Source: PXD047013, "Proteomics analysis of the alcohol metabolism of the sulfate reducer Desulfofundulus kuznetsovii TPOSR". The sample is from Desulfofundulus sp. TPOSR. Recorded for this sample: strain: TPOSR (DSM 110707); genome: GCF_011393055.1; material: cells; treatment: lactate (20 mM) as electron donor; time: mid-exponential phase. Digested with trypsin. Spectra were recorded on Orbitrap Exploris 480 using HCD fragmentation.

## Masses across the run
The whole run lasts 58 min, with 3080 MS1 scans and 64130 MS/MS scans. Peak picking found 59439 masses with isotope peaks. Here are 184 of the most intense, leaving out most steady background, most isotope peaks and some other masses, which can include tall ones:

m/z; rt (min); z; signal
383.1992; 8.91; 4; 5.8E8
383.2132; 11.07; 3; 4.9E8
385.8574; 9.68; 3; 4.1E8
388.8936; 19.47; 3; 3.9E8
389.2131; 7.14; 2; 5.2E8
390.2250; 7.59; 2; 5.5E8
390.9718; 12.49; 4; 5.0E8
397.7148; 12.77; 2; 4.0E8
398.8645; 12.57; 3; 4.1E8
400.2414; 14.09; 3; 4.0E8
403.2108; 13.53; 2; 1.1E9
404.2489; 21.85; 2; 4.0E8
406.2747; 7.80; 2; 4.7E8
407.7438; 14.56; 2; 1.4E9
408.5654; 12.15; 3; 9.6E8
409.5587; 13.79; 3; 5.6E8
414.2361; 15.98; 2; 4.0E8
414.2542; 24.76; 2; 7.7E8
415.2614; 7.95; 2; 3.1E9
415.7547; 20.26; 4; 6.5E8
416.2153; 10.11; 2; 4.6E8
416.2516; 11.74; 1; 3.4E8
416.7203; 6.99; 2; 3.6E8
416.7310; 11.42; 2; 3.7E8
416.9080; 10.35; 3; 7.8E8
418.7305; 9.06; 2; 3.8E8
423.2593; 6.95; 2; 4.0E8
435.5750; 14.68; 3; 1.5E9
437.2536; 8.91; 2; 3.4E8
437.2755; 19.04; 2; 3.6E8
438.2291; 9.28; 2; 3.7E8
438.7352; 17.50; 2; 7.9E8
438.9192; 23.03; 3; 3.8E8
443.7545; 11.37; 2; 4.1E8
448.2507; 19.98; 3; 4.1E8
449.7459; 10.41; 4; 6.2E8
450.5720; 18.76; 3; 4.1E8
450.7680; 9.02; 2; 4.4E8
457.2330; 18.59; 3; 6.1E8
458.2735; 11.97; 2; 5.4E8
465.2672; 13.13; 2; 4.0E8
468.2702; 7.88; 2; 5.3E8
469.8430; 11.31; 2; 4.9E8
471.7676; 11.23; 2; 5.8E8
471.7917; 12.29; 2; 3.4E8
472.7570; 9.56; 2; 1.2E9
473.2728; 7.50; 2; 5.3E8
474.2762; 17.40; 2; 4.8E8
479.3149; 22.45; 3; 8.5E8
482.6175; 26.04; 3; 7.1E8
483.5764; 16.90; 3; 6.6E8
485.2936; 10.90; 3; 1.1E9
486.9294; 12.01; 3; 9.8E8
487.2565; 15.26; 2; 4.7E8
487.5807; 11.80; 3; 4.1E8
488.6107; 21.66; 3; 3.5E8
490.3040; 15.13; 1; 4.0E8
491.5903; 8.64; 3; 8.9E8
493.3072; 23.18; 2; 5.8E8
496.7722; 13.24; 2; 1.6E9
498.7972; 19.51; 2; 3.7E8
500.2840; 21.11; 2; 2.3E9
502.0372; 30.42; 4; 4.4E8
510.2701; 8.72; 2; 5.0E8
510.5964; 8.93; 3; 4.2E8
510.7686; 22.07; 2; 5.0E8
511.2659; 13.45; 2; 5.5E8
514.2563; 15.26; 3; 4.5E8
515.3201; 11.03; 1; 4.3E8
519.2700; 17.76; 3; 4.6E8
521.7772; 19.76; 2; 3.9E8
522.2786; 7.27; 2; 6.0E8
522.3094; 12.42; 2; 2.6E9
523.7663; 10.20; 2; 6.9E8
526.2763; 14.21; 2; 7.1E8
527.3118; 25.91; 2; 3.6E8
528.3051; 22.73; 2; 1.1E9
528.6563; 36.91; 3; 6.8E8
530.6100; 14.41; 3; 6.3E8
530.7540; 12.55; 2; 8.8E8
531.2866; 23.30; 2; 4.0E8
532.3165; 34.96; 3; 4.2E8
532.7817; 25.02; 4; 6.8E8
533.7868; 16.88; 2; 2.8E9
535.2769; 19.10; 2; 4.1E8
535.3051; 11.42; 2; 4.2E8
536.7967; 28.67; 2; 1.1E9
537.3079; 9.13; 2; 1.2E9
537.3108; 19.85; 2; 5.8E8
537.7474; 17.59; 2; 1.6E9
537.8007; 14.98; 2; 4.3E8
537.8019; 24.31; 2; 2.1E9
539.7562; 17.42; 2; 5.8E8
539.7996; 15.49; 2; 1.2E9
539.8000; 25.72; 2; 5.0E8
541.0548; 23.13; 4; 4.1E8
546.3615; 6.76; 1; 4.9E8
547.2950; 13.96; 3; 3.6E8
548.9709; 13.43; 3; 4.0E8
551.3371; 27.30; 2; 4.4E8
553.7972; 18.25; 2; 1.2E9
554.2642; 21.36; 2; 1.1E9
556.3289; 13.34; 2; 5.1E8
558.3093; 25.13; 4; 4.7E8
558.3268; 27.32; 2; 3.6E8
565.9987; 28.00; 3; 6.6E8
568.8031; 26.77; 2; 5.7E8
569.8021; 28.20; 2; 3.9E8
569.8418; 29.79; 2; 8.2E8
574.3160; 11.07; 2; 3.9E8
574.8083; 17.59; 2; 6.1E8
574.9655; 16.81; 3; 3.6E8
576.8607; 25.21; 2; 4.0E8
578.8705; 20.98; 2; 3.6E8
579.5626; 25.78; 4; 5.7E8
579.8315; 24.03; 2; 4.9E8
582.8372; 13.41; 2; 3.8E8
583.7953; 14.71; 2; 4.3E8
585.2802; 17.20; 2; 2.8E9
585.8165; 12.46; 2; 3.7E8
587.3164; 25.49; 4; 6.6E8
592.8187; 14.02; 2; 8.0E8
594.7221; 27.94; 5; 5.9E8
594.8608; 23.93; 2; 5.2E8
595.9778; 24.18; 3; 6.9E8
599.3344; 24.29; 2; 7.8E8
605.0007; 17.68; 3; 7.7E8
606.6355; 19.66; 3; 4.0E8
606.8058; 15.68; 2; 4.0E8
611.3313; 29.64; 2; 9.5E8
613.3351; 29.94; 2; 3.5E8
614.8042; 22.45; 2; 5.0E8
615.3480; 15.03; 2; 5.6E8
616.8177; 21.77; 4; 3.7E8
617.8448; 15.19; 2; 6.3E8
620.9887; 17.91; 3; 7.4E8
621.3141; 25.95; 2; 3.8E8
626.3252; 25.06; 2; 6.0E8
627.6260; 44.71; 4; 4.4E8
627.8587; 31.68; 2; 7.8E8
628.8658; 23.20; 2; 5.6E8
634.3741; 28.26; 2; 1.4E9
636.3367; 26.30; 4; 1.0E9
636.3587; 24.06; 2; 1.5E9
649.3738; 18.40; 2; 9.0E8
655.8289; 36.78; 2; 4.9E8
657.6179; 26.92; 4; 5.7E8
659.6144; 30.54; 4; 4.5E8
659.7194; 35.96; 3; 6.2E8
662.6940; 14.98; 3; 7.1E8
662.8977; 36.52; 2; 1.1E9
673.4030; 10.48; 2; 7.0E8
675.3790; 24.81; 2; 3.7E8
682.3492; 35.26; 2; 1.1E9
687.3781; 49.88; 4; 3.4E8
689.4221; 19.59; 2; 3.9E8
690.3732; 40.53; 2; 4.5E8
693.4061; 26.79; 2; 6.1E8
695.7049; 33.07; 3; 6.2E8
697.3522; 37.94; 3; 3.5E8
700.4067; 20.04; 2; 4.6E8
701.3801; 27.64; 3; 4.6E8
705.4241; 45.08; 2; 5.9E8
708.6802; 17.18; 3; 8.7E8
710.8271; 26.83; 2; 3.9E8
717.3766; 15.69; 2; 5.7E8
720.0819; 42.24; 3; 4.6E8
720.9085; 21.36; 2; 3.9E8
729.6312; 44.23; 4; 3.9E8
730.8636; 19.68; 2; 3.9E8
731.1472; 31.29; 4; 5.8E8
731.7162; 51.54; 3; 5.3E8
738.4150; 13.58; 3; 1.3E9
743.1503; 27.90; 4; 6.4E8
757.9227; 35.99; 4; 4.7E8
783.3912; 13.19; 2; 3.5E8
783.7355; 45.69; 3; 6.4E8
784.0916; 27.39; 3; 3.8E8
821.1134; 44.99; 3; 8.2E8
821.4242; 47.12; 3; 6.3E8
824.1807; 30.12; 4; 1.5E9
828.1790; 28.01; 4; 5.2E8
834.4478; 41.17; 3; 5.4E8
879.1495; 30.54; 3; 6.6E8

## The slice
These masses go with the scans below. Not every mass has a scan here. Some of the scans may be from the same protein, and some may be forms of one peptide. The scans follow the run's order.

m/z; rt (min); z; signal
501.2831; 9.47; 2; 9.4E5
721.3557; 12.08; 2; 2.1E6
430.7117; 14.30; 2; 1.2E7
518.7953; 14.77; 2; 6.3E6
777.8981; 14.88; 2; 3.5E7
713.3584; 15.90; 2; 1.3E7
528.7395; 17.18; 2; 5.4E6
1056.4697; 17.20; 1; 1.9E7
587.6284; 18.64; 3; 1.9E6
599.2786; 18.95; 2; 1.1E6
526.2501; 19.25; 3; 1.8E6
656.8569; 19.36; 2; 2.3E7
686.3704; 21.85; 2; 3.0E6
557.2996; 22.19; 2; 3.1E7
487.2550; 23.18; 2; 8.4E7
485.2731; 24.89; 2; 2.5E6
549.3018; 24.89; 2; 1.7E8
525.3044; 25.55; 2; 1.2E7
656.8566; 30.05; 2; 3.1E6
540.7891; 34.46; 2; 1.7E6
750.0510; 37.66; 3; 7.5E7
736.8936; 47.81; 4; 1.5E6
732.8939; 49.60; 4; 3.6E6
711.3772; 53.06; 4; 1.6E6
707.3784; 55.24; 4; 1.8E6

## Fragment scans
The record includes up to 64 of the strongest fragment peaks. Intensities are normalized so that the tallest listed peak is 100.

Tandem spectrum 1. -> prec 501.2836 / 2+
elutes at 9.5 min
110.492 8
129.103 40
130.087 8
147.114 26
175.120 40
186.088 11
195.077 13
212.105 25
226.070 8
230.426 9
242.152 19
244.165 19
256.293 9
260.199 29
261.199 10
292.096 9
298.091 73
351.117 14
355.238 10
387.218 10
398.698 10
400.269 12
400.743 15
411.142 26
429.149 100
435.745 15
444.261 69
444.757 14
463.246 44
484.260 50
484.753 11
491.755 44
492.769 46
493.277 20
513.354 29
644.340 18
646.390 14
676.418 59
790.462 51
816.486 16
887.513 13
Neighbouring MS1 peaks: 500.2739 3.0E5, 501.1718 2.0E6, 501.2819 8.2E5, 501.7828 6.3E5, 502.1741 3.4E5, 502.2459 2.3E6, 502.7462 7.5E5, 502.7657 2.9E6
Call: NPNYIRPK (0.99)
Protein: Adenylylsulfate reductase subunit A (SAMN02745219_03058, A0A1M6L506, Desulfofundulus thermosubterraneus)
Peaks accounted for: 129.103 [y1-H2O], 130.087 [y1-NH3], 147.114 [y1], 195.077 [b2-NH3], 212.105 [b2], 244.165 [y2], 387.218 [y6-NH3^2], 400.269 [y3], 435.745 [y7-NH3^2], 444.261 [y7^2], 492.769 [parent-NH3^2], 513.354 [y4], 676.418 [y5], 790.462 [y6], 887.513 [y7]

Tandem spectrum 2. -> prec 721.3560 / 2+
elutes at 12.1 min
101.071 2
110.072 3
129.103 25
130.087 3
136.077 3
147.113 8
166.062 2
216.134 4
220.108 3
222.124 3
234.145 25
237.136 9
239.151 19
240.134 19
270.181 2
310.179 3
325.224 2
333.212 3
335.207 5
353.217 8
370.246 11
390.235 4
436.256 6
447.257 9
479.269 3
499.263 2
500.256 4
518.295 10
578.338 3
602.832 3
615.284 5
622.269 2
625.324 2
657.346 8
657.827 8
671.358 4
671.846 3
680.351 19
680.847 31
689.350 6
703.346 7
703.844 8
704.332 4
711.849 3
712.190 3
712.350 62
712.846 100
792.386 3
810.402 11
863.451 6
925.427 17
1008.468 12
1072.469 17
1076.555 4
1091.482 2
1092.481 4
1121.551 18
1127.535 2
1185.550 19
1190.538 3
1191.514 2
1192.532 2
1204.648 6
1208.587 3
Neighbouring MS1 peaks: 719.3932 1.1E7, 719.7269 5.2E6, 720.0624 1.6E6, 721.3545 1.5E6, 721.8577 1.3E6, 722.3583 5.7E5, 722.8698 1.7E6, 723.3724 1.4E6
Call: QKIM(ox)DEYAGGVSK (0.99)
Protein: Adenylylsulfate reductase subunit A (SAMN02745219_03058, A0A1M6L506, Desulfofundulus thermosubterraneus)
Peaks accounted for: 101.071 [a1], 129.103 [y1-H2O], 130.087 [y1-NH3], 136.077 [imm(Y)], 147.113 [y1], 216.134 [y2-H2O], 234.145 [y2], 239.151 [b2-H2O], 240.134 [b2-NH3], 333.212 [y3], 353.217 [b3-NH3], 370.246 [b3], 390.235 [y4], 447.257 [y5], 500.256 [b4-NH3], 518.295 [y6], 615.284 [b5-NH3], 712.350 [parent-H2O^2], 712.846 [parent-NH3^2], 792.386 [y8-H2O], 810.402 [y8], 925.427 [y9], 1008.468 [y10-CH4SO], 1072.469 [y10], 1091.482 [b10-H2O], 1121.551 [y11-CH4SO], 1185.550 [y11]

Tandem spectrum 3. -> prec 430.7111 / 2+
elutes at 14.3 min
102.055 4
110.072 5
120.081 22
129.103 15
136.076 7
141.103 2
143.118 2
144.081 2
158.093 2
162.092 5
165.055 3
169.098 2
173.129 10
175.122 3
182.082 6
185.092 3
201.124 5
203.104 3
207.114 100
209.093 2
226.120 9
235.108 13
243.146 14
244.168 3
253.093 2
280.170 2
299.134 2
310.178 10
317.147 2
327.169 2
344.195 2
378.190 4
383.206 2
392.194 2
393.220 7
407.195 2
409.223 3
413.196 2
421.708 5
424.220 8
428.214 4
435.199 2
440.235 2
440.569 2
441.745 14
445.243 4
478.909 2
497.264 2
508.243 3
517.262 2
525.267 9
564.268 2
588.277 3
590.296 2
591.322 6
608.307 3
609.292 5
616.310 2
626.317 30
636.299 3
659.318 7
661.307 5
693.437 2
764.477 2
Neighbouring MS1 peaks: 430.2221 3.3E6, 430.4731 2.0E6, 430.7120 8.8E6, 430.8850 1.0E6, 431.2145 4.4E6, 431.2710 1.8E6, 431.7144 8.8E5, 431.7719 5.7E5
Call: SFTTNKY (0.99)
Protein: Adenylylsulfate reductase subunit A (SAMN02745219_03058, A0A1M6L506, Desulfofundulus thermosubterraneus)
Peaks accounted for: 120.081 [imm(F)], 136.076 [imm(Y)], 182.082 [y1], 185.092 [int TT-H2O], 203.104 [int TT], 207.114 [a2], 235.108 [b2], 243.146 [int NK], 299.134 [int TTN-H2O], 310.178 [y2], 317.147 [int TTN], 344.195 [int TNK], 378.190 [y6-H2O^2], 407.195 [y3-NH3], 421.708 [parent-H2O^2], 424.220 [y3], 445.243 [int TTNK], 508.243 [y4-NH3], 525.267 [y4], 608.307 [y5-H2O], 609.292 [y5-NH3], 626.317 [y5]

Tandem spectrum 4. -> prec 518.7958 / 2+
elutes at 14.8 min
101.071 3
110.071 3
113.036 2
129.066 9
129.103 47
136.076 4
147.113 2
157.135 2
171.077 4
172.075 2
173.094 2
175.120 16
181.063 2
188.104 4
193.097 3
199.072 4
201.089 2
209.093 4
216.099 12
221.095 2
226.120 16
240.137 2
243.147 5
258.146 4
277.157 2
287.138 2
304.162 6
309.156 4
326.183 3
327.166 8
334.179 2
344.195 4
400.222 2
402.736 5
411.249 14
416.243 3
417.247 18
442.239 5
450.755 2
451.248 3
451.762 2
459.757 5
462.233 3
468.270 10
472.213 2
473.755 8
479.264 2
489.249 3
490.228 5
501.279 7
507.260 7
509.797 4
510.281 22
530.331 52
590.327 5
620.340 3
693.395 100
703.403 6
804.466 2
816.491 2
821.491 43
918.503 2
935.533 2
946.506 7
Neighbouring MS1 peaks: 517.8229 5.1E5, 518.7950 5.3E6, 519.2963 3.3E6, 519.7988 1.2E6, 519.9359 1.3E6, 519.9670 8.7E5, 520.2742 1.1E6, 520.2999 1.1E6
Call: TNKYLLER (0.99)
Protein: Adenylylsulfate reductase subunit A (SAMN02745219_03058, A0A1M6L506, Desulfofundulus thermosubterraneus)
Peaks accounted for: 136.076 [imm(Y)], 175.120 [y1], 188.104 [a2], 199.072 [b2-NH3], 216.099 [b2], 243.147 [int NK], 277.157 [int YL], 287.138 [y2-NH3], 304.162 [y2], 326.183 [b3-H2O], 327.166 [b3-NH3], 344.195 [b3], 400.222 [y3-NH3], 402.736 [y6-NH3^2], 411.249 [y6^2], 417.247 [y3], 459.757 [y7-NH3^2], 468.270 [y7^2], 479.264 [a4], 489.249 [b4-H2O], 490.228 [b4-NH3], 507.260 [b4], 510.281 [parent-NH3^2], 530.331 [y4], 620.340 [b5], 693.395 [y5], 804.466 [y6-NH3], 821.491 [y6], 918.503 [y7-NH3], 935.533 [y7]

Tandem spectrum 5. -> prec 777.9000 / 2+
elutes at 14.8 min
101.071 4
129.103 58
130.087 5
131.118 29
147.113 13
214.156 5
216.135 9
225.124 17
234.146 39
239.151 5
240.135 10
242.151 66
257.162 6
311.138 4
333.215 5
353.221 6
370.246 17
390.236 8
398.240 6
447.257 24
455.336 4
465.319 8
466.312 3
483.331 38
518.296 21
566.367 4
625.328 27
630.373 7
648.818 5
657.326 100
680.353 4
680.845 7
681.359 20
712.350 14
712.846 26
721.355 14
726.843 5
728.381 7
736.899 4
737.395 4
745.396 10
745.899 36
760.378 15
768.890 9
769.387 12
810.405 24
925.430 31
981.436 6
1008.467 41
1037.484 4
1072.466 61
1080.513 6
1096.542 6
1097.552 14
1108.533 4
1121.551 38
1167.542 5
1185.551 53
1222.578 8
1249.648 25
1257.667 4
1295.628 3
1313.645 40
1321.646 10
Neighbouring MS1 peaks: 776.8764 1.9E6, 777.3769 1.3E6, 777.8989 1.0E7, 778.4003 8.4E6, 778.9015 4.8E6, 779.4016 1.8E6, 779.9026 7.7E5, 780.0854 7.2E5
Against scan 2, the neutral mass is about 113.09 Da heavier. Recurring here: scan 2's y3, y4, y5, y6, y8, y9, y10 and y11. Moved by the same mass: that scan's b3 to 483.331 (b4 here).
Call: LQKIM(ox)DEYAGGVSK (0.99)
Protein: Adenylylsulfate reductase subunit A (SAMN02745219_03058, A0A1M6L506, Desulfofundulus thermosubterraneus)
Peaks accounted for: 101.071 [imm(Q)], 129.103 [y1-H2O], 130.087 [y1-NH3], 147.113 [y1], 214.156 [a2], 216.135 [y2-H2O], 225.124 [b2-NH3], 234.146 [y2], 242.151 [b2], 257.162 [int QK], 333.215 [y3], 353.221 [b3-NH3], 370.246 [b3], 390.236 [y4], 447.257 [y5], 455.336 [a4], 465.319 [b4-H2O], 483.331 [b4], 518.296 [y6], 566.367 [b5-CH4SO], 625.328 [y12-CH4SO^2], 648.818 [y12-NH3^2], 657.326 [y12^2], 681.359 [y7], 712.350 [y13-H2O^2], 712.846 [y13-NH3^2], 721.355 [y13^2], 745.396 [b6], 745.899 [parent-CH4SO^2], 768.890 [parent-H2O^2], 769.387 [parent-NH3^2], 810.405 [y8], 925.430 [y9], 1008.467 [y10-CH4SO], 1072.466 [y10], 1108.533 [b9], 1121.551 [y11-CH4SO], 1167.542 [y11-H2O], 1185.551 [y11], 1222.578 [b11], 1249.648 [y12-CH4SO], 1295.628 [y12-H2O], 1313.645 [y12], 1321.646 [b12]

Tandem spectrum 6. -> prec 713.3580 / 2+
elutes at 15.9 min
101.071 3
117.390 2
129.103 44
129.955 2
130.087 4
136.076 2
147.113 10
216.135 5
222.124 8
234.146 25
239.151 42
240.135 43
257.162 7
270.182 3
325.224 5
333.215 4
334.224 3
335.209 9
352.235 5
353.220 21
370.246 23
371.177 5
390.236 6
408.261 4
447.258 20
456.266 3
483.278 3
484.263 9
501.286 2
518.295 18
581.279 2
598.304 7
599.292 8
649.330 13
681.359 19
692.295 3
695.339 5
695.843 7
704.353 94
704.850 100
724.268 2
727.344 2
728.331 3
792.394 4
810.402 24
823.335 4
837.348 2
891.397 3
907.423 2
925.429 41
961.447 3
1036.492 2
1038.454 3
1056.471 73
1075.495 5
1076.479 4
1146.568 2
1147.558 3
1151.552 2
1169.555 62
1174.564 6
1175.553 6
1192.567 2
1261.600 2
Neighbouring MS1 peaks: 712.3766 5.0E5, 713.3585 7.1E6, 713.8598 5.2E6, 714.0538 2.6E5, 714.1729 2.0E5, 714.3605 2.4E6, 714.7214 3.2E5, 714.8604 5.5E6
Against scan 2, this peptide measures about 16.00 Da lighter. The peaks in common include that scan's y1, y2, y3, y4, y5, y6, y8 and y9. Shifted by that mass: that scan's y10 to 1056.471, y11 to 1169.555.
Call: QKIMDEYAGGVSK (0.99)
Protein: Adenylylsulfate reductase subunit A (SAMN02745219_03058, A0A1M6L506, Desulfofundulus thermosubterraneus)
Peaks accounted for: 101.071 [a1], 129.103 [y1-H2O], 130.087 [y1-NH3], 136.076 [imm(Y)], 147.113 [y1], 216.135 [y2-H2O], 234.146 [y2], 239.151 [b2-H2O], 240.135 [b2-NH3], 257.162 [b2], 333.215 [y3], 352.235 [b3-H2O], 353.220 [b3-NH3], 370.246 [b3], 390.236 [y4], 447.258 [y5], 483.278 [b4-H2O], 484.263 [b4-NH3], 501.286 [b4], 518.295 [y6], 598.304 [b5-H2O], 599.292 [b5-NH3], 649.330 [y12^2], 681.359 [y7], 704.353 [parent-H2O^2], 704.850 [parent-NH3^2], 727.344 [b6-H2O], 728.331 [b6-NH3], 792.394 [y8-H2O], 810.402 [y8], 891.397 [b7-NH3], 907.423 [y9-H2O], 925.429 [y9], 961.447 [b8-H2O], 1038.454 [y10-H2O], 1056.471 [y10], 1075.495 [b10-H2O], 1076.479 [b10-NH3], 1151.552 [y11-H2O], 1169.555 [y11], 1174.564 [b11-H2O], 1175.553 [b11-NH3], 1192.567 [b11], 1261.600 [b12-H2O]

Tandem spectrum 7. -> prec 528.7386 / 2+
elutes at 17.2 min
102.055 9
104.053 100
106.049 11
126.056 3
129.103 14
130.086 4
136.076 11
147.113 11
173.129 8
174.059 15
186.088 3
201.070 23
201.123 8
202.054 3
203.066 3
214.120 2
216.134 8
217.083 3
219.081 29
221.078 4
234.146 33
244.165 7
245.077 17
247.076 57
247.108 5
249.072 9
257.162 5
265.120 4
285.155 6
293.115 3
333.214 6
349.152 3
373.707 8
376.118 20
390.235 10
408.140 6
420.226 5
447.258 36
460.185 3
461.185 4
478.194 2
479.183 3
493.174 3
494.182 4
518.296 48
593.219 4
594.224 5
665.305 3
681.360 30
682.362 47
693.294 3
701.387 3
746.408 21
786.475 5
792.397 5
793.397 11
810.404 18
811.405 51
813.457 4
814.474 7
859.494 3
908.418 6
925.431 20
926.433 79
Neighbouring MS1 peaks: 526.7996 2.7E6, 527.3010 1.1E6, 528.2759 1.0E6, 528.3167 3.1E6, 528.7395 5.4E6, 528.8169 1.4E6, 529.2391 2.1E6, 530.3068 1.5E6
Compared with scan 6, this peptide measures about 369.24 Da lighter. Recurring here: scan 6's y2, y3, y4, y5, y6, y7, y8 and y9.
Call: MDEYAGGVSK (0.99)
Protein: Adenylylsulfate reductase subunit A (SAMN02745219_03058, A0A1M6L506, Desulfofundulus thermosubterraneus)
Peaks accounted for: 102.055 [imm(E)], 104.053 [imm(M)], 129.103 [y1-H2O], 130.086 [y1-NH3], 136.076 [imm(Y)], 147.113 [y1], 186.088 [int AGG], 214.120 [int GGV], 216.134 [y2-H2O], 217.083 [int DE-CO], 219.081 [a2], 234.146 [y2], 245.077 [int DE], 247.076 [b2], 265.120 [int EY-CO], 285.155 [int AGGV], 293.115 [int EY], 333.214 [y3], 349.152 [int YAGG], 376.118 [b3], 390.235 [y4], 408.140 [int DEY], 447.258 [y5], 479.183 [int DEYA], 518.296 [y6], 681.360 [y7], 792.397 [y8-H2O], 810.404 [y8], 925.431 [y9]

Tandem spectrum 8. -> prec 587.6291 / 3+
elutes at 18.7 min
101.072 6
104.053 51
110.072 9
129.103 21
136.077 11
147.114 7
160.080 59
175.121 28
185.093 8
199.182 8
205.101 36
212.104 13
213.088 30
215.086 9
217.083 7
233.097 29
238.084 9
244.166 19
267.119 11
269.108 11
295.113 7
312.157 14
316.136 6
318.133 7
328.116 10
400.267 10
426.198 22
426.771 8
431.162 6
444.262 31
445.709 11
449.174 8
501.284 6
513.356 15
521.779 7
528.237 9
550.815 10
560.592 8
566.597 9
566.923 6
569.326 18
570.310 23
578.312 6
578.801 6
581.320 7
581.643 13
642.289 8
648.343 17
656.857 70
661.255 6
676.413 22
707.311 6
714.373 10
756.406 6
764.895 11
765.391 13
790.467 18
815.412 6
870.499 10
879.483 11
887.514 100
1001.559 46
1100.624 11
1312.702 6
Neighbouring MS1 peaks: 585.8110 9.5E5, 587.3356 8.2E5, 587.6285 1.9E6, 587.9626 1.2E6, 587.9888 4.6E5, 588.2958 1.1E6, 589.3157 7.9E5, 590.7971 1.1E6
Relative to scan 1, this peptide measures about 759.31 Da heavier. The peaks in common include that scan's y1, y2, y3, y4, y5, y6, y7 and y7^2.
Call: MTTDPDVNPNYIRPK (0.99)
Protein: Adenylylsulfate reductase subunit A (SAMN02745219_03058, A0A1M6L506, Desulfofundulus thermosubterraneus)
Peaks accounted for: 104.053 [imm(M)], 129.103 [y1-H2O], 136.077 [imm(Y)], 147.114 [y1], 185.093 [int DP-CO], 205.101 [a2], 212.104 [int NP], 213.088 [int DP], 215.086 [b2-H2O], 217.083 [int TD], 233.097 [b2], 244.166 [y2], 312.157 [int PDV], 316.136 [b3-H2O], 318.133 [int TTD], 328.116 [int DPD], 400.267 [y3], 426.198 [int PDVN], 431.162 [b4-H2O], 444.262 [y7^2], 449.174 [b4], 501.284 [y8^2], 513.356 [y4], 550.815 [y9^2], 648.343 [y11-NH3^2], 656.857 [y11^2], 661.255 [b6], 676.413 [y5], 714.373 [y12^2], 764.895 [y13^2], 765.391 [y13^2 13C], 790.467 [y6], 815.412 [y14^2], 870.499 [y7-NH3], 887.514 [y7], 1001.559 [y8], 1100.624 [y9], 1312.702 [y11]

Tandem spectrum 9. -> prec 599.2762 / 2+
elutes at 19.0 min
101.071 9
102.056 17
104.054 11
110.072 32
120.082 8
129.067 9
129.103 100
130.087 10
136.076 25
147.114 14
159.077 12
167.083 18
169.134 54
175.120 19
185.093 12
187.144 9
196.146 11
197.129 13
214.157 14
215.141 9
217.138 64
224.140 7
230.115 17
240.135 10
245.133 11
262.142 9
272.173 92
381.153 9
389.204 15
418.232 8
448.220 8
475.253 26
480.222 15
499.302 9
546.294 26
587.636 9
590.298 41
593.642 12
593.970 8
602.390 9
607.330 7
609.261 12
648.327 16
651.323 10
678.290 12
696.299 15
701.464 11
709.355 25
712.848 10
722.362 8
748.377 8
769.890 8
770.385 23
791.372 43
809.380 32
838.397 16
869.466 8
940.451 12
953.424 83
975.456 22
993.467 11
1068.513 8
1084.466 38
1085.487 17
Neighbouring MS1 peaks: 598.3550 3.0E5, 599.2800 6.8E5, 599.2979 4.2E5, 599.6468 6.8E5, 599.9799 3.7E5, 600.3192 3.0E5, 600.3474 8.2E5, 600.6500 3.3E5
Call: IMDEYAGGVS(fo)K (0.90)
Protein: Adenylylsulfate reductase subunit A (SAMN02745219_03058, A0A1M6L506, Desulfofundulus thermosubterraneus)
Peaks accounted for: 102.056 [imm(E)], 104.054 [imm(M)], 129.103 [y1-H2O], 130.087 [y1-NH3], 136.076 [imm(Y)], 147.114 [y1], 217.138 [a2], 245.133 [b2], 262.142 [y2], 418.232 [y4], 475.253 [y5], 546.294 [y6], 709.355 [y7], 838.397 [y8], 953.424 [y9], 1084.466 [y10]

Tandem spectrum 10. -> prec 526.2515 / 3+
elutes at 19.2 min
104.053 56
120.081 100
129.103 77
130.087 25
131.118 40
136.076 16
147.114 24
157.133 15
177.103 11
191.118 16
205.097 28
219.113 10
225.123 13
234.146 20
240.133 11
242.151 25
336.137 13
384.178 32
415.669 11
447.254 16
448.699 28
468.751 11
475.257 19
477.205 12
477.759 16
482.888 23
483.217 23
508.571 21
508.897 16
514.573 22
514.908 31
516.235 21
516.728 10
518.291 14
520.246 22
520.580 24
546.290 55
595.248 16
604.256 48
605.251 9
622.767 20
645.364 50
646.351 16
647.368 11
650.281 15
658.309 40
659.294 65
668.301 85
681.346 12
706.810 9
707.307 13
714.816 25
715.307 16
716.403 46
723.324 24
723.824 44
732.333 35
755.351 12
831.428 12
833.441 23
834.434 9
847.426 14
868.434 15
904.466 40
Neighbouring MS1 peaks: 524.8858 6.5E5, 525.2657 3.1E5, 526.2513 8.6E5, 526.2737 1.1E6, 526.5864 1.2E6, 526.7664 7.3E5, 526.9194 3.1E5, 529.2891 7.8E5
Compared with scan 5, the neutral mass is about 21.95 Da heavier. The peaks in common include that scan's b2, y1, y2, y5, y6 and y7. Moved by the same mass, divided by the ion's charge: scan 5's y12^2 to 668.301, y13^2 to 732.333.
Call: LQKIMDEYAGGVSK with a calcium ion in place of two protons (+37.947 Da); the site is not settled (0.90)
Protein: Adenylylsulfate reductase subunit A (SAMN02745219_03058, A0A1M6L506, Desulfofundulus thermosubterraneus)
Peaks accounted for: 104.053 [imm(M)], 129.103 [y1-H2O], 130.087 [y1-NH3], 136.076 [imm(Y)], 147.114 [y1], 225.123 [b2-NH3], 234.146 [y2], 242.151 [b2], 415.669 [y8-H2O^2], 447.254 [y5], 448.699 [b7^2], 518.291 [y6], 520.246 [parent-H2O^3], 520.580 [parent-NH3^3], 595.248 [y11-H2O^2], 604.256 [y11^2], 622.767 [b11^2], 659.294 [y12-H2O^2], 668.301 [y12^2], 681.346 [y7], 706.810 [b13-H2O^2], 707.307 [b13-NH3^2], 723.324 [y13-H2O^2], 723.824 [y13-NH3^2], 732.333 [y13^2]

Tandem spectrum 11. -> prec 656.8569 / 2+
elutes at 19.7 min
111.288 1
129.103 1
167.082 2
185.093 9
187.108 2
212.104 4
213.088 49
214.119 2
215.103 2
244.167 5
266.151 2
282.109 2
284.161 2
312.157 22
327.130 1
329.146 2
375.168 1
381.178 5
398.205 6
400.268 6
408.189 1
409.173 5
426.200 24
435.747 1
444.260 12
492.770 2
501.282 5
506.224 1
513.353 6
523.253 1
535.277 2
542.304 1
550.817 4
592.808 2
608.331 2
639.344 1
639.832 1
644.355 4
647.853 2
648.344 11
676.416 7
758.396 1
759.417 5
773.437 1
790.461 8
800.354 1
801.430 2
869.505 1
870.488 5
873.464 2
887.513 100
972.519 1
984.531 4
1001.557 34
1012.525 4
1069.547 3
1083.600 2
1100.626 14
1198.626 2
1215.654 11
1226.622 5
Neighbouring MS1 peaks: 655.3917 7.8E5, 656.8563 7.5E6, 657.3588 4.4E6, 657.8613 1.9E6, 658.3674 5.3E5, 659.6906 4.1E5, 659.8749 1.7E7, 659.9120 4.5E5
Compared with scan 1, the neutral mass is about 311.15 Da heavier. The peaks in common include that scan's y2, y3, y4, y5, y6, y7 and y7^2. Moved by the same mass: that scan's b2 to 523.253 (b5 here).
Call: PDVNPNYIRPK (0.99)
Protein: Adenylylsulfate reductase subunit A (SAMN02745219_03058, A0A1M6L506, Desulfofundulus thermosubterraneus)
Peaks accounted for: 129.103 [y1-H2O], 185.093 [a2], 187.108 [int DV-CO], 212.104 [int NP], 213.088 [b2], 214.119 [int VN], 215.103 [int DV], 244.167 [y2], 284.161 [a3], 312.157 [b3], 329.146 [int DVN], 375.168 [int PNY], 398.205 [a4], 400.268 [y3], 408.189 [b4-H2O], 409.173 [b4-NH3], 426.200 [b4], 435.747 [y7-NH3^2], 444.260 [y7^2], 492.770 [y8-NH3^2], 501.282 [y8^2], 506.224 [b5-NH3], 513.353 [y4], 523.253 [b5], 535.277 [b9^2], 542.304 [y9-NH3^2], 550.817 [y9^2], 608.331 [y10^2], 644.355 [int PNYIR], 647.853 [parent-H2O^2], 648.344 [parent-NH3^2], 676.416 [y5], 773.437 [y6-NH3], 790.461 [y6], 800.354 [b7], 870.488 [y7-NH3], 887.513 [y7], 984.531 [y8-NH3], 1001.557 [y8], 1069.547 [b9], 1083.600 [y9-NH3], 1100.626 [y9], 1198.626 [y10-NH3], 1215.654 [y10]

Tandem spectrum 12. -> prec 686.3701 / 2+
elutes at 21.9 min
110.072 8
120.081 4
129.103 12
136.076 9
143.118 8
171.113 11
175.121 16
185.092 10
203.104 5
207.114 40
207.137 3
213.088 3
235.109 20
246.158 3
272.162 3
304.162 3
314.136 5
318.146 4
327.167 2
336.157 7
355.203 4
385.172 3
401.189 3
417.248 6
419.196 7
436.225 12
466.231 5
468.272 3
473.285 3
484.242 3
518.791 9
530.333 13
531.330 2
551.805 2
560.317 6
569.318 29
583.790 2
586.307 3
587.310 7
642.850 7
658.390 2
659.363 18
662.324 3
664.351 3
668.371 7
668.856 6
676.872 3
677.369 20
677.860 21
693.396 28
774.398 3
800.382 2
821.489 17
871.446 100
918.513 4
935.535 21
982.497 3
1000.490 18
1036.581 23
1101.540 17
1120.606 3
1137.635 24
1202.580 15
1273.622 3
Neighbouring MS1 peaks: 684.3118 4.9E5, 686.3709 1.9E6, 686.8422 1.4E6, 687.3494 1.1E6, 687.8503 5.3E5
Against scan 4, the neutral mass is about 335.15 Da heavier. The peaks in common include scan 4's y1, y2, y3, y4, y5, y6, y7 and y7^2.
Call: SFTTNKYLLER (0.99)
Protein: Adenylylsulfate reductase subunit A (SAMN02745219_03058, A0A1M6L506, Desulfofundulus thermosubterraneus)
Peaks accounted for: 120.081 [imm(F)], 136.076 [imm(Y)], 175.121 [y1], 185.092 [int TT-H2O], 203.104 [int TT], 207.114 [a2], 235.109 [b2], 304.162 [y2], 318.146 [b3-H2O], 336.157 [b3], 417.248 [y3], 419.196 [b4-H2O], 468.272 [y7^2], 518.791 [y8^2], 530.333 [y4], 560.317 [y9-H2O^2], 569.318 [y9^2], 642.850 [y10^2], 662.324 [b6-NH3], 677.369 [parent-H2O^2], 677.860 [parent-NH3^2], 693.396 [y5], 821.489 [y6], 918.513 [y7-NH3], 935.535 [y7], 1036.581 [y8], 1120.606 [y9-NH3], 1137.635 [y9]

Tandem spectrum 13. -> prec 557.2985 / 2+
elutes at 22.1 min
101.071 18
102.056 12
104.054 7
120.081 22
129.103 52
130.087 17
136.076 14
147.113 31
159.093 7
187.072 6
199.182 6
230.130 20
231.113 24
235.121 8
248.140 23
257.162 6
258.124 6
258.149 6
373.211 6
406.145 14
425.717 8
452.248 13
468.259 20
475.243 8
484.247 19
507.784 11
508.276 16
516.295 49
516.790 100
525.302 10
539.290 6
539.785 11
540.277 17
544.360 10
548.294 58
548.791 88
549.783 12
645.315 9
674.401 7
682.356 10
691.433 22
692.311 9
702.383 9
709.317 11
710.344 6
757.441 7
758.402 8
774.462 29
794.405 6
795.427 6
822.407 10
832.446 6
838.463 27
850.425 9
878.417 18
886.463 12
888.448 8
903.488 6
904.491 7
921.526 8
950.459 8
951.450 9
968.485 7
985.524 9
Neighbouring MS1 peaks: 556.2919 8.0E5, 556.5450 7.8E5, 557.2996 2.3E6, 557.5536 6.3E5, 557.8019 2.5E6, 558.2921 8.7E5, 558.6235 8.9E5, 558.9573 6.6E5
Call: QFM(ox)FRLQK (0.99)
Protein: Adenylylsulfate reductase subunit A (SAMN02745219_03058, A0A1M6L506, Desulfofundulus thermosubterraneus)
Peaks accounted for: 101.071 [a1], 104.054 [imm(M)], 120.081 [imm(F)], 129.103 [y1-H2O], 130.087 [y1-NH3], 147.113 [y1], 248.140 [a2], 257.162 [y2-H2O], 258.124 [b2-H2O], 258.149 [y2-NH3], 406.145 [b3-NH3], 475.243 [b7-H2O^2], 484.247 [b7^2], 525.302 [parent-CH4SO^2], 544.360 [y4], 548.294 [parent-H2O^2], 548.791 [parent-NH3^2], 674.401 [y5-NH3], 691.433 [y5], 709.317 [b5-NH3], 774.462 [y6-CH4SO], 822.407 [b6-NH3], 838.463 [y6], 903.488 [b7-CH4SO], 950.459 [b7-NH3], 985.524 [y7]

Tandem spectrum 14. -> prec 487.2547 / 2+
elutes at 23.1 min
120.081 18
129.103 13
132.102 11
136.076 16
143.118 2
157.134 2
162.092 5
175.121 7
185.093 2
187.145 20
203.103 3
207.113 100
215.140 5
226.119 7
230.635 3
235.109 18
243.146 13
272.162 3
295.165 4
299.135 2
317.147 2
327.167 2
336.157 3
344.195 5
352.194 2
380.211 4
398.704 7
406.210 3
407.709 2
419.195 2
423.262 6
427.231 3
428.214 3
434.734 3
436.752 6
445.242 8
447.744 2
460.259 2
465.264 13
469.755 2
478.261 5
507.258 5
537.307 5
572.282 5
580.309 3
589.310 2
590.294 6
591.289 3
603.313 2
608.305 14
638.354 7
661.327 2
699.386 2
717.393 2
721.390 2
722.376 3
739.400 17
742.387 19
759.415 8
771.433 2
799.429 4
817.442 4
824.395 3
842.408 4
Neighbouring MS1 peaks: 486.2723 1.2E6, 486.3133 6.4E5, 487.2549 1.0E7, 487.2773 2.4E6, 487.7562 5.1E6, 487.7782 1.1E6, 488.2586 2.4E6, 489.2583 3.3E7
Relative to scan 3, the neutral mass is about 113.09 Da heavier. Recurring here: scan 3's b2. Shifted by that mass: scan 3's y1 to 295.165 (y2 here), y2 to 423.262 (y3 here), y3 to 537.307 (y4 here), y4 to 638.354 (y5 here), y5 to 739.400 (y6 here).
Call: SFTTNKYL (0.99)
Protein: Adenylylsulfate reductase subunit A (SAMN02745219_03058, A0A1M6L506, Desulfofundulus thermosubterraneus)
Peaks accounted for: 120.081 [imm(F)], 132.102 [y1], 136.076 [imm(Y)], 185.093 [int TT-H2O], 203.103 [int TT], 207.113 [a2], 235.109 [b2], 243.146 [int NK], 295.165 [y2], 299.135 [int TTN-H2O], 317.147 [int TTN], 336.157 [b3], 344.195 [int TNK], 406.210 [int NKY], 419.195 [b4-H2O], 423.262 [y3], 434.734 [y7-H2O^2], 445.242 [int TTNK], 507.258 [int TNKY], 537.307 [y4], 638.354 [y5], 661.327 [b6-H2O], 721.390 [y6-H2O], 722.376 [y6-NH3], 739.400 [y6], 824.395 [b7-H2O], 842.408 [b7]

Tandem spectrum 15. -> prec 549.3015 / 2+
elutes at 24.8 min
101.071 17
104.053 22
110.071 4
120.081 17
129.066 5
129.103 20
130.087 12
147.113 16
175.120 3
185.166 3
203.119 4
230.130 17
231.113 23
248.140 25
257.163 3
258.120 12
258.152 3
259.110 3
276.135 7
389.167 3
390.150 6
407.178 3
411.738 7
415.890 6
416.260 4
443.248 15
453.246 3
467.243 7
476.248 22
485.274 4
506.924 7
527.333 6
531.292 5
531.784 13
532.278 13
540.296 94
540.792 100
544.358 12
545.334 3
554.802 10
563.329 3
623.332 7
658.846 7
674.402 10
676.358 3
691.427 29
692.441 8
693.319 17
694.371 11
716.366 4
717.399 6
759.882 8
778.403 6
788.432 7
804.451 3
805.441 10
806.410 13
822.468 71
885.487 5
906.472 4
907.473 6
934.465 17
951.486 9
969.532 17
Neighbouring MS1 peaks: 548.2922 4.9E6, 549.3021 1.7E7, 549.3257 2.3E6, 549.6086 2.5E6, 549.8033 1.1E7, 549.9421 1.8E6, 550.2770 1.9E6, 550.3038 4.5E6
Relative to scan 13, this peptide measures about 15.99 Da lighter. The peaks in common include scan 13's y1, y4 and y5. Moved by the same mass, divided by the ion's charge: that scan's b7^2 to 476.248, y6 to 822.468, y7 to 969.532.
Call: QFMFRLQK (0.99)
Protein: Adenylylsulfate reductase subunit A (SAMN02745219_03058, A0A1M6L506, Desulfofundulus thermosubterraneus)
Peaks accounted for: 101.071 [a1], 104.053 [imm(M)], 120.081 [imm(F)], 129.103 [y1-H2O], 130.087 [y1-NH3], 147.113 [y1], 248.140 [a2], 257.163 [y2-H2O], 259.110 [b2-NH3], 276.135 [b2], 389.167 [b3-H2O], 390.150 [b3-NH3], 407.178 [b3], 411.738 [y6^2], 467.243 [b7-H2O^2], 476.248 [b7^2], 485.274 [y7^2], 527.333 [y4-NH3], 540.296 [parent-H2O^2], 540.792 [parent-NH3^2], 544.358 [y4], 674.402 [y5-NH3], 691.427 [y5], 693.319 [b5-NH3], 805.441 [y6-NH3], 806.410 [b6-NH3], 822.468 [y6], 934.465 [b7-NH3], 951.486 [b7], 969.532 [y7]

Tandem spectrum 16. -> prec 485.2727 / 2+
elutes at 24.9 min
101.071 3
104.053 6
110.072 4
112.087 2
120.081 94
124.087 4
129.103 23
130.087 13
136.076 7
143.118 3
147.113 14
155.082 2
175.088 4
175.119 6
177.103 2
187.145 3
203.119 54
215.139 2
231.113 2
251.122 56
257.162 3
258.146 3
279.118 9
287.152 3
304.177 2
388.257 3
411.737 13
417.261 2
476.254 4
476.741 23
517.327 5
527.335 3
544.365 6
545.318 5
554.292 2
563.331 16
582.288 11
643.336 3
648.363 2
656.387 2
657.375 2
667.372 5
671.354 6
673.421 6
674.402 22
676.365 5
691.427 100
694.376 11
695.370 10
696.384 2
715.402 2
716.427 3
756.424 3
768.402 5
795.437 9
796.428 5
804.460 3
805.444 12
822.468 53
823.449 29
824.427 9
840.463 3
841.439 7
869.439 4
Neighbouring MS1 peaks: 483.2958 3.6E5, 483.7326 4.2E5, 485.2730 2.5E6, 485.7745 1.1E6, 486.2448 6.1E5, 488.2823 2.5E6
Relative to scan 15, this peptide measures about 128.06 Da lighter. The two peak together, so the shorter may have broken off the longer in the ion source. Recurring here: scan 15's y1, y5, y6 and y6^2. Moved by the same mass: scan 15's b3 to 279.118 (b2 here).
Call: FMFRLQK (0.99)
Protein: Adenylylsulfate reductase subunit A (SAMN02745219_03058, A0A1M6L506, Desulfofundulus thermosubterraneus)
Peaks accounted for: 101.071 [imm(Q)], 104.053 [imm(M)], 112.087 [imm(R-NH3)], 120.081 [imm(F)], 129.103 [y1-H2O], 130.087 [y1-NH3], 147.113 [y1], 251.122 [a2], 257.162 [y2-H2O], 258.146 [y2-NH3], 279.118 [b2], 304.177 [int FR], 388.257 [y3], 411.737 [y6^2], 417.261 [int FRL], 527.335 [y4-NH3], 545.318 [int FRLQ], 554.292 [a4], 582.288 [b4], 667.372 [a5], 674.402 [y5-NH3], 691.427 [y5], 695.370 [b5], 805.444 [y6-NH3], 822.468 [y6]

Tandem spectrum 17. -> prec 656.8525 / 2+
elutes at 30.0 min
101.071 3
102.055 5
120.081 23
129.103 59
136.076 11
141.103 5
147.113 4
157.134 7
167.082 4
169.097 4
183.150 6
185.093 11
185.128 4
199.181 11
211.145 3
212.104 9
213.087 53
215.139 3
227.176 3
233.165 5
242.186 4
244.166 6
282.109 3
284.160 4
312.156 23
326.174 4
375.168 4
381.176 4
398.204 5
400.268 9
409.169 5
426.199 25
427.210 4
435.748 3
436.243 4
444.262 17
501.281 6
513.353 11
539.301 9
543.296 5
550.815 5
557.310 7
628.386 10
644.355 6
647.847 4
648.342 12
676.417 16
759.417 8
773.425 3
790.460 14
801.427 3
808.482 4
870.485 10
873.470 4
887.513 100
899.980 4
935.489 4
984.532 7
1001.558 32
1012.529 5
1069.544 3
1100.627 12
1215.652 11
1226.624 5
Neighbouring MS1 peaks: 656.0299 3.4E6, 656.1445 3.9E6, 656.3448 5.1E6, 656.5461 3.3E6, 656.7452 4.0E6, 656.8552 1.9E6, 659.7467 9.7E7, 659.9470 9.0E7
The same precursor as scan 11, but 10 min later. Recurring here: scan 11's y6, y7, y7^2, y8, y8^2, y9, y9^2 and y10.
Call: PDVNPNYIRPK (0.90)
Protein: Adenylylsulfate reductase subunit A (SAMN02745219_03058, A0A1M6L506, Desulfofundulus thermosubterraneus)
Peaks accounted for: 129.103 [y1-H2O], 136.076 [imm(Y)], 147.113 [y1], 185.093 [a2], 212.104 [int NP], 213.087 [b2], 244.166 [y2], 284.160 [a3], 312.156 [b3], 375.168 [int PNY], 398.204 [a4], 400.268 [y3], 409.169 [b4-NH3], 426.199 [b4], 435.748 [y7-NH3^2], 444.262 [y7^2], 501.281 [y8^2], 513.353 [y4], 550.815 [y9^2], 644.355 [int PNYIR], 647.847 [parent-H2O^2], 648.342 [parent-NH3^2], 676.417 [y5], 790.460 [y6], 870.485 [y7-NH3], 887.513 [y7], 984.532 [y8-NH3], 1001.558 [y8], 1069.544 [b9], 1100.627 [y9], 1215.652 [y10]

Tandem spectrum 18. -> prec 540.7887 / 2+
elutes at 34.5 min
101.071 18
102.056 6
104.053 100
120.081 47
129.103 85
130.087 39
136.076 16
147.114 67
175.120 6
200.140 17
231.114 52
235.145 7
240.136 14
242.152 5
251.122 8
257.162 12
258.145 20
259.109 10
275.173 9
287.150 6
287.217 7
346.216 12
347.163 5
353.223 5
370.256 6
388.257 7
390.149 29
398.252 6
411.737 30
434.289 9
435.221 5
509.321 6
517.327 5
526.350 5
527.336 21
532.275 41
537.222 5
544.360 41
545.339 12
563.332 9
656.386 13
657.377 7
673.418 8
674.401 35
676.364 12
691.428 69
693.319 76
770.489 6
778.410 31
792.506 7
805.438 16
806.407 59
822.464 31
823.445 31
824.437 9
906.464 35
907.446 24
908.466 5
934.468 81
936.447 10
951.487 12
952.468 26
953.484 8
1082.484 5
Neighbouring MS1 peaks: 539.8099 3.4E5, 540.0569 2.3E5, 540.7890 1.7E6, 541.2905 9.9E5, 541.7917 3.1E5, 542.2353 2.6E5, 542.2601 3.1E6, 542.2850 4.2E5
Relative to scan 15, the neutral mass is about 17.03 Da lighter. Recurring here: that scan's y1, y4, y5, y6 and y6^2. Moved by the same mass: that scan's b2 to 259.109, b3 to 390.149, b7 to 934.468.
Call: (pyro)-QFMFRLQK (0.99)
Protein: Adenylylsulfate reductase subunit A (SAMN02745219_03058, A0A1M6L506, Desulfofundulus thermosubterraneus)
Peaks accounted for: 101.071 [imm(Q)], 104.053 [imm(M)], 120.081 [imm(F)], 129.103 [y1-H2O], 130.087 [y1-NH3], 147.114 [y1], 231.114 [a2], 242.152 [int LQ], 257.162 [y2-H2O], 258.145 [y2-NH3], 259.109 [b2], 275.173 [y2], 346.216 [y5^2], 347.163 [b5^2], 388.257 [y3], 390.149 [b3], 398.252 [int RLQ], 411.737 [y6^2], 435.221 [int MFR], 526.350 [y4-H2O], 527.336 [y4-NH3], 532.275 [parent-NH3^2], 537.222 [b4], 544.360 [y4], 674.401 [y5-NH3], 691.428 [y5], 693.319 [b5], 778.410 [a6], 805.438 [y6-NH3], 806.407 [b6], 822.464 [y6], 906.464 [a7], 934.468 [b7]

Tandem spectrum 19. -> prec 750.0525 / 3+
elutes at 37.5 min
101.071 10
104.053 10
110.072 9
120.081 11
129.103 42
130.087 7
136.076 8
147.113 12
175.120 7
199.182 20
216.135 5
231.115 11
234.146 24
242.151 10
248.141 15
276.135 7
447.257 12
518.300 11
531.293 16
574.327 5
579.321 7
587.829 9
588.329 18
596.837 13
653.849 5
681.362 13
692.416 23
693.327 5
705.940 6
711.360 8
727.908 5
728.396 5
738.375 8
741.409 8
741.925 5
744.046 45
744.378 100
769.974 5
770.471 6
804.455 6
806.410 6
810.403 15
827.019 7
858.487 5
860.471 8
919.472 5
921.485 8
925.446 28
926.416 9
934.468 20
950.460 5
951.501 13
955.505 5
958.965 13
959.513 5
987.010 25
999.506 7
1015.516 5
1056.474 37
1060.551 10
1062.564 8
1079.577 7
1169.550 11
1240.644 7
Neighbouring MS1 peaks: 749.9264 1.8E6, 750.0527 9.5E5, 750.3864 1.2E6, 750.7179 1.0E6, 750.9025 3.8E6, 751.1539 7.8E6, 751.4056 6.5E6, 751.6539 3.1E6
Against scan 6, this peptide measures about 822.43 Da heavier. The peaks in common include scan 6's y1, y2, y5, y6, y7, y8, y10 and y11. Shifted by that mass, divided by the ion's charge: scan 6's b2 to 1079.577 (b8 here), y12^2 to 1060.551 (y18^2 here).
Call: QFMFRLQKIMDEYAGGVSK (0.99)
Protein: Adenylylsulfate reductase subunit A (SAMN02745219_03058, A0A1M6L506, Desulfofundulus thermosubterraneus)
Peaks accounted for: 101.071 [a1], 104.053 [imm(M)], 120.081 [imm(F)], 129.103 [y1-H2O], 130.087 [y1-NH3], 136.076 [imm(Y)], 147.113 [y1], 216.135 [y2-H2O], 234.146 [y2], 242.151 [int LQ], 248.141 [a2], 276.135 [b2], 447.257 [y5], 518.300 [y6], 531.293 [b8-H2O^2], 587.829 [b9-H2O^2], 588.329 [b9-NH3^2], 596.837 [b9^2], 653.849 [b10-NH3^2], 681.362 [y7], 693.327 [b5-NH3], 711.360 [b11-NH3^2], 744.046 [parent-H2O^3], 744.378 [parent-NH3^3], 806.410 [b6-NH3], 810.403 [y8], 921.485 [y16^2], 934.468 [b7-NH3], 951.501 [b7], 987.010 [y17^2], 1056.474 [y10], 1060.551 [y18^2], 1062.564 [b8-NH3], 1079.577 [b8], 1169.550 [y11]

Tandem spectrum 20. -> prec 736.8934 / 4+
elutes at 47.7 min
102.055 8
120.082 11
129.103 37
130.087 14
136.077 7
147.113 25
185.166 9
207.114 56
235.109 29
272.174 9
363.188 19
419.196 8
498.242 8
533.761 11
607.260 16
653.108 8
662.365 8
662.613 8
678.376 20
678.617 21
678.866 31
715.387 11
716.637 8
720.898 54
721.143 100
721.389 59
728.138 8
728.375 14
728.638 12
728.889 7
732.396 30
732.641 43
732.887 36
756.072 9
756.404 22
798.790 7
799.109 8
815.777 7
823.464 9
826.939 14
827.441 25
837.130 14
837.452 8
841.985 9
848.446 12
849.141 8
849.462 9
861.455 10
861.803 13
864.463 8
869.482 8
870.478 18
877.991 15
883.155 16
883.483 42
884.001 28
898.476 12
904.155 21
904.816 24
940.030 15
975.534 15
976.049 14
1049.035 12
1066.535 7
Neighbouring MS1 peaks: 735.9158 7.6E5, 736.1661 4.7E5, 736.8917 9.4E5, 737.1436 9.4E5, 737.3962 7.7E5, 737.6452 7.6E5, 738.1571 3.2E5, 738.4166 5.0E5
Call: SFTTNKYLLERGLELLAM(ox)LKEDSEK (0.90)
Protein: Adenylylsulfate reductase subunit A (SAMN02745219_03058, A0A1M6L506, Desulfofundulus thermosubterraneus)
Peaks accounted for: 102.055 [imm(E)], 120.082 [imm(F)], 129.103 [y1-H2O], 130.087 [y1-NH3], 136.077 [imm(Y)], 147.113 [y1], 207.114 [a2], 235.109 [b2], 363.188 [y3], 419.196 [b4-H2O], 498.242 [y8^2], 533.761 [y9^2], 607.260 [y5], 653.108 [y22^4], 720.898 [parent-CH4SO^4], 721.143 [parent-CH4SO^4 13C], 721.389 [parent-CH4SO^4 13C2], 732.396 [parent-H2O^4], 732.641 [parent-NH3^4], 732.887 [parent-NH3^4 13C], 756.072 [y19^3], 756.404 [y19^3 13C], 826.939 [b14^2], 827.441 [b14^2 13C], 848.446 [y7], 861.455 [b22^3], 870.478 [y22^3], 883.483 [b15^2], 904.155 [y23^3], 940.030 [b16^2], 975.534 [b17^2]

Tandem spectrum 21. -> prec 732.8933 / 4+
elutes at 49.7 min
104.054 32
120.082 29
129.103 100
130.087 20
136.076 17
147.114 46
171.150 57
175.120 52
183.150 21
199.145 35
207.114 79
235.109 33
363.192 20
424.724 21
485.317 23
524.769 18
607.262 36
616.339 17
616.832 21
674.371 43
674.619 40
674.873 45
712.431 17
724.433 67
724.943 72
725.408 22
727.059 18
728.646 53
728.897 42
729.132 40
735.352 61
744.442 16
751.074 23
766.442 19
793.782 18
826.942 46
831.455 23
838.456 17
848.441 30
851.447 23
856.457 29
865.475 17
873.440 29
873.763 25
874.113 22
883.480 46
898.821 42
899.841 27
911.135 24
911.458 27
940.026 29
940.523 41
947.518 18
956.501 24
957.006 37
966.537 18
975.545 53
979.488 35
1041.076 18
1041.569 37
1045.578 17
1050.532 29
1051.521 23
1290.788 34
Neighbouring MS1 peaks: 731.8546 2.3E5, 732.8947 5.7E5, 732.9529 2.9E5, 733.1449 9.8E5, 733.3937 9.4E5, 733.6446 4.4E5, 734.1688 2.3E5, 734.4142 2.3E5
Against scan 20, this peptide measures about 16.00 Da lighter. Shared peaks include that scan's b14^2, b15^2, b16^2, b17^2, y1, y3, y5 and y7. Shifted by that mass, divided by the ion's charge: that scan's y23^3 to 898.821.
Call: SFTTNKYLLERGLELLAMLKEDSEK (0.90)
Protein: Adenylylsulfate reductase subunit A (SAMN02745219_03058, A0A1M6L506, Desulfofundulus thermosubterraneus)
Peaks accounted for: 104.054 [imm(M)], 120.082 [imm(F)], 129.103 [y1-H2O], 130.087 [y1-NH3], 136.076 [imm(Y)], 147.114 [y1], 207.114 [a2], 235.109 [b2], 363.192 [y3], 424.724 [y7^2], 607.262 [y5], 674.371 [y23^4], 674.619 [y23^4 13C], 674.873 [y23^4 13C2], 728.646 [parent-NH3^4], 728.897 [parent-NH3^4 13C], 735.352 [y6], 826.942 [b14^2], 831.455 [y21^3], 848.441 [y7], 883.480 [b15^2], 898.821 [y23^3], 940.026 [b16^2], 940.523 [b16^2 13C], 966.537 [b17-H2O^2], 975.545 [b17^2], 979.488 [y8], 1041.076 [b18^2], 1041.569 [b18^2 13C], 1050.532 [y9]

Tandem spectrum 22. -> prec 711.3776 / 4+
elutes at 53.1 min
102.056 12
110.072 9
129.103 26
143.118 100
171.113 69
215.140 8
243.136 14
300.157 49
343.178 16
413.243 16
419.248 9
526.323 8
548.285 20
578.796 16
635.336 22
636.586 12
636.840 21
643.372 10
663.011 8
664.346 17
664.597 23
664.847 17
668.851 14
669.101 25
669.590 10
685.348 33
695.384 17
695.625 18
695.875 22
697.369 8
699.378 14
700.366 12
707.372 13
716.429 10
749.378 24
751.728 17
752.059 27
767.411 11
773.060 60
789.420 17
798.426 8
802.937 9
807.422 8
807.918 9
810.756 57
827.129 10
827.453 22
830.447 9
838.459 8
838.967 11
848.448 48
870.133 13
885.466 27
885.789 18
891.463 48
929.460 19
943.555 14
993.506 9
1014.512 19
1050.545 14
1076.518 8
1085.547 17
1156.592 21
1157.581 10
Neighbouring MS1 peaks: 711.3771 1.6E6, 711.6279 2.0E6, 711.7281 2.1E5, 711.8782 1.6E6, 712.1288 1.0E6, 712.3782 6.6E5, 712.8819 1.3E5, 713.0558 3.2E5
Call: GLELLAM(ox)LKEDSEKLAAESLHELMR (0.99)
Protein: Adenylylsulfate reductase subunit A (SAMN02745219_03058, A0A1M6L506, Desulfofundulus thermosubterraneus)
Peaks accounted for: 102.056 [imm(E)], 110.072 [imm(H)], 143.118 [a2], 171.113 [b2], 215.140 [int LE-CO], 243.136 [int LE], 300.157 [b3], 343.178 [y5^2], 413.243 [b4], 419.248 [y3], 526.323 [b5], 548.285 [y4], 578.796 [y10^2], 635.336 [y11^2], 636.586 [y22^4], 636.840 [y22^4 13C], 668.851 [y23^4], 669.101 [y23^4 13C], 685.348 [y5], 699.378 [y12^2], 700.366 [y18^3], 749.378 [y19^3], 773.060 [y20^3], 798.426 [y6], 807.422 [y14^2], 807.918 [y14^2 13C], 810.756 [y21^3], 848.448 [y22^3], 885.466 [y7], 891.463 [y23^3], 929.460 [y16^2], 993.506 [y17^2], 1014.512 [y8], 1085.547 [y9], 1156.592 [y10]

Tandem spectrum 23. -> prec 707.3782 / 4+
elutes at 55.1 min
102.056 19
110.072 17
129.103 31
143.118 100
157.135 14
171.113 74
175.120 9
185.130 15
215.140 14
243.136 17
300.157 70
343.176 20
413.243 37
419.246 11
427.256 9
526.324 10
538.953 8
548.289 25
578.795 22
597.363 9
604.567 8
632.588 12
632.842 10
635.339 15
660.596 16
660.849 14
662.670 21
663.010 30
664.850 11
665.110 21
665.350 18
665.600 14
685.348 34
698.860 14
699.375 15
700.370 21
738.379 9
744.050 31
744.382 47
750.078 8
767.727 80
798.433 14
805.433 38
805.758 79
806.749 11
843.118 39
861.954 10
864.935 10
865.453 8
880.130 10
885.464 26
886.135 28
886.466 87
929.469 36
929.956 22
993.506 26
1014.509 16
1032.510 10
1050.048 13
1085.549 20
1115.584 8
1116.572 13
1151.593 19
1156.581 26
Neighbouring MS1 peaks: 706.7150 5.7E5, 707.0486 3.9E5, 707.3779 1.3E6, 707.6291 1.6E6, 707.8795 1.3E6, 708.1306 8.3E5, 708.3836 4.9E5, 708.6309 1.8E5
Compared with scan 22, the neutral mass is about 16.00 Da lighter. Recurring here: that scan's y8, y9, y10, y10^2, y11^2, y16^2, y17^2 and y18^3. Moved by the same mass, divided by the ion's charge: scan 22's y19^3 to 744.050, y20^3 to 767.727, y21^3 to 805.433, y22^3 to 843.118, y22^4 to 632.588.
Call: GLELLAMLKEDSEKLAAESLHELMR (0.99)
Protein: Adenylylsulfate reductase subunit A (SAMN02745219_03058, A0A1M6L506, Desulfofundulus thermosubterraneus)
Peaks accounted for: 102.056 [imm(E)], 110.072 [imm(H)], 143.118 [a2], 157.135 [int LA-CO], 171.113 [b2], 175.120 [y1], 185.130 [int LA], 215.140 [int LE-CO], 243.136 [int LE], 300.157 [b3], 343.176 [y5^2], 413.243 [b4], 419.246 [y3], 427.256 [int ELLA], 526.324 [b5], 548.289 [y4], 578.795 [y10^2], 597.363 [b6], 632.588 [y22^4], 632.842 [y22^4 13C], 635.339 [y11^2], 662.670 [y17^3], 663.010 [y17^3 13C], 664.850 [y23^4], 685.348 [y5], 700.370 [y18^3], 744.050 [y19^3], 744.382 [y19^3 13C], 767.727 [y20^3], 798.433 [y6], 805.433 [y21^3], 843.118 [y22^3], 864.935 [y15^2], 885.464 [y7], 886.135 [y23^3], 929.469 [y16^2], 993.506 [y17^2], 1014.509 [y8], 1050.048 [y18^2], 1085.549 [y9], 1156.581 [y10]

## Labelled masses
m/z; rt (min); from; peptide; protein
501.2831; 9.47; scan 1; NPNYIRPK; Adenylylsulfate reductase subunit A (A0A1M6L506)
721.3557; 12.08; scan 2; QKIM(ox)DEYAGGVSK; Adenylylsulfate reductase subunit A (A0A1M6L506)
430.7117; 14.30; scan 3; SFTTNKY; Adenylylsulfate reductase subunit A (A0A1M6L506)
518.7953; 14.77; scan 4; TNKYLLER; Adenylylsulfate reductase subunit A (A0A1M6L506)
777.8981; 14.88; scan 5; LQKIM(ox)DEYAGGVSK; Adenylylsulfate reductase subunit A (A0A1M6L506)
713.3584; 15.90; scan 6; QKIMDEYAGGVSK; Adenylylsulfate reductase subunit A (A0A1M6L506)
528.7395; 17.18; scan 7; MDEYAGGVSK; Adenylylsulfate reductase subunit A (A0A1M6L506)
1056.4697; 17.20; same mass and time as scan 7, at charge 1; MDEYAGGVSK; Adenylylsulfate reductase subunit A (A0A1M6L506)
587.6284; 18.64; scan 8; MTTDPDVNPNYIRPK; Adenylylsulfate reductase subunit A (A0A1M6L506)
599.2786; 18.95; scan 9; IMDEYAGGVS(fo)K; Adenylylsulfate reductase subunit A (A0A1M6L506)
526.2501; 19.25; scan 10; LQKIMDEYAGGVSK plus a calcium ion in place of two protons (+37.947 Da), site not determined; Adenylylsulfate reductase subunit A (A0A1M6L506)
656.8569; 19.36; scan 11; PDVNPNYIRPK; Adenylylsulfate reductase subunit A (A0A1M6L506)
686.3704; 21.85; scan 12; SFTTNKYLLER; Adenylylsulfate reductase subunit A (A0A1M6L506)
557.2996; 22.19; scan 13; QFM(ox)FRLQK; Adenylylsulfate reductase subunit A (A0A1M6L506)
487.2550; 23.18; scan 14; SFTTNKYL; Adenylylsulfate reductase subunit A (A0A1M6L506)
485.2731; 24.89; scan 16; FMFRLQK; Adenylylsulfate reductase subunit A (A0A1M6L506)
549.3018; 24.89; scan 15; QFMFRLQK; Adenylylsulfate reductase subunit A (A0A1M6L506)
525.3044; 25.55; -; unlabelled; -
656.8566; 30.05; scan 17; PDVNPNYIRPK; Adenylylsulfate reductase subunit A (A0A1M6L506)
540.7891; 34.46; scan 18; (pyro)-QFMFRLQK; Adenylylsulfate reductase subunit A (A0A1M6L506)
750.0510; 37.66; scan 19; QFMFRLQKIMDEYAGGVSK; Adenylylsulfate reductase subunit A (A0A1M6L506)
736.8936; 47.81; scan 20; SFTTNKYLLERGLELLAM(ox)LKEDSEK; Adenylylsulfate reductase subunit A (A0A1M6L506)
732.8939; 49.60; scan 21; SFTTNKYLLERGLELLAMLKEDSEK; Adenylylsulfate reductase subunit A (A0A1M6L506)
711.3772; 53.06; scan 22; GLELLAM(ox)LKEDSEKLAAESLHELMR; Adenylylsulfate reductase subunit A (A0A1M6L506)
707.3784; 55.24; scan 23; GLELLAMLKEDSEKLAAESLHELMR; Adenylylsulfate reductase subunit A (A0A1M6L506)

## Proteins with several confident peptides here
- Scans 1, 2, 3, 4, 5, 6, 7, 8, 9, 10, 11, 12, 13, 14, 15, 16, 17, 18, 19, 20, 21, 22 and 23: 16 peptides of Adenylylsulfate reductase subunit A (SAMN02745219_03058, A0A1M6L506, Desulfofundulus thermosubterraneus). These scans cover residues 488-557 of its 627 residues.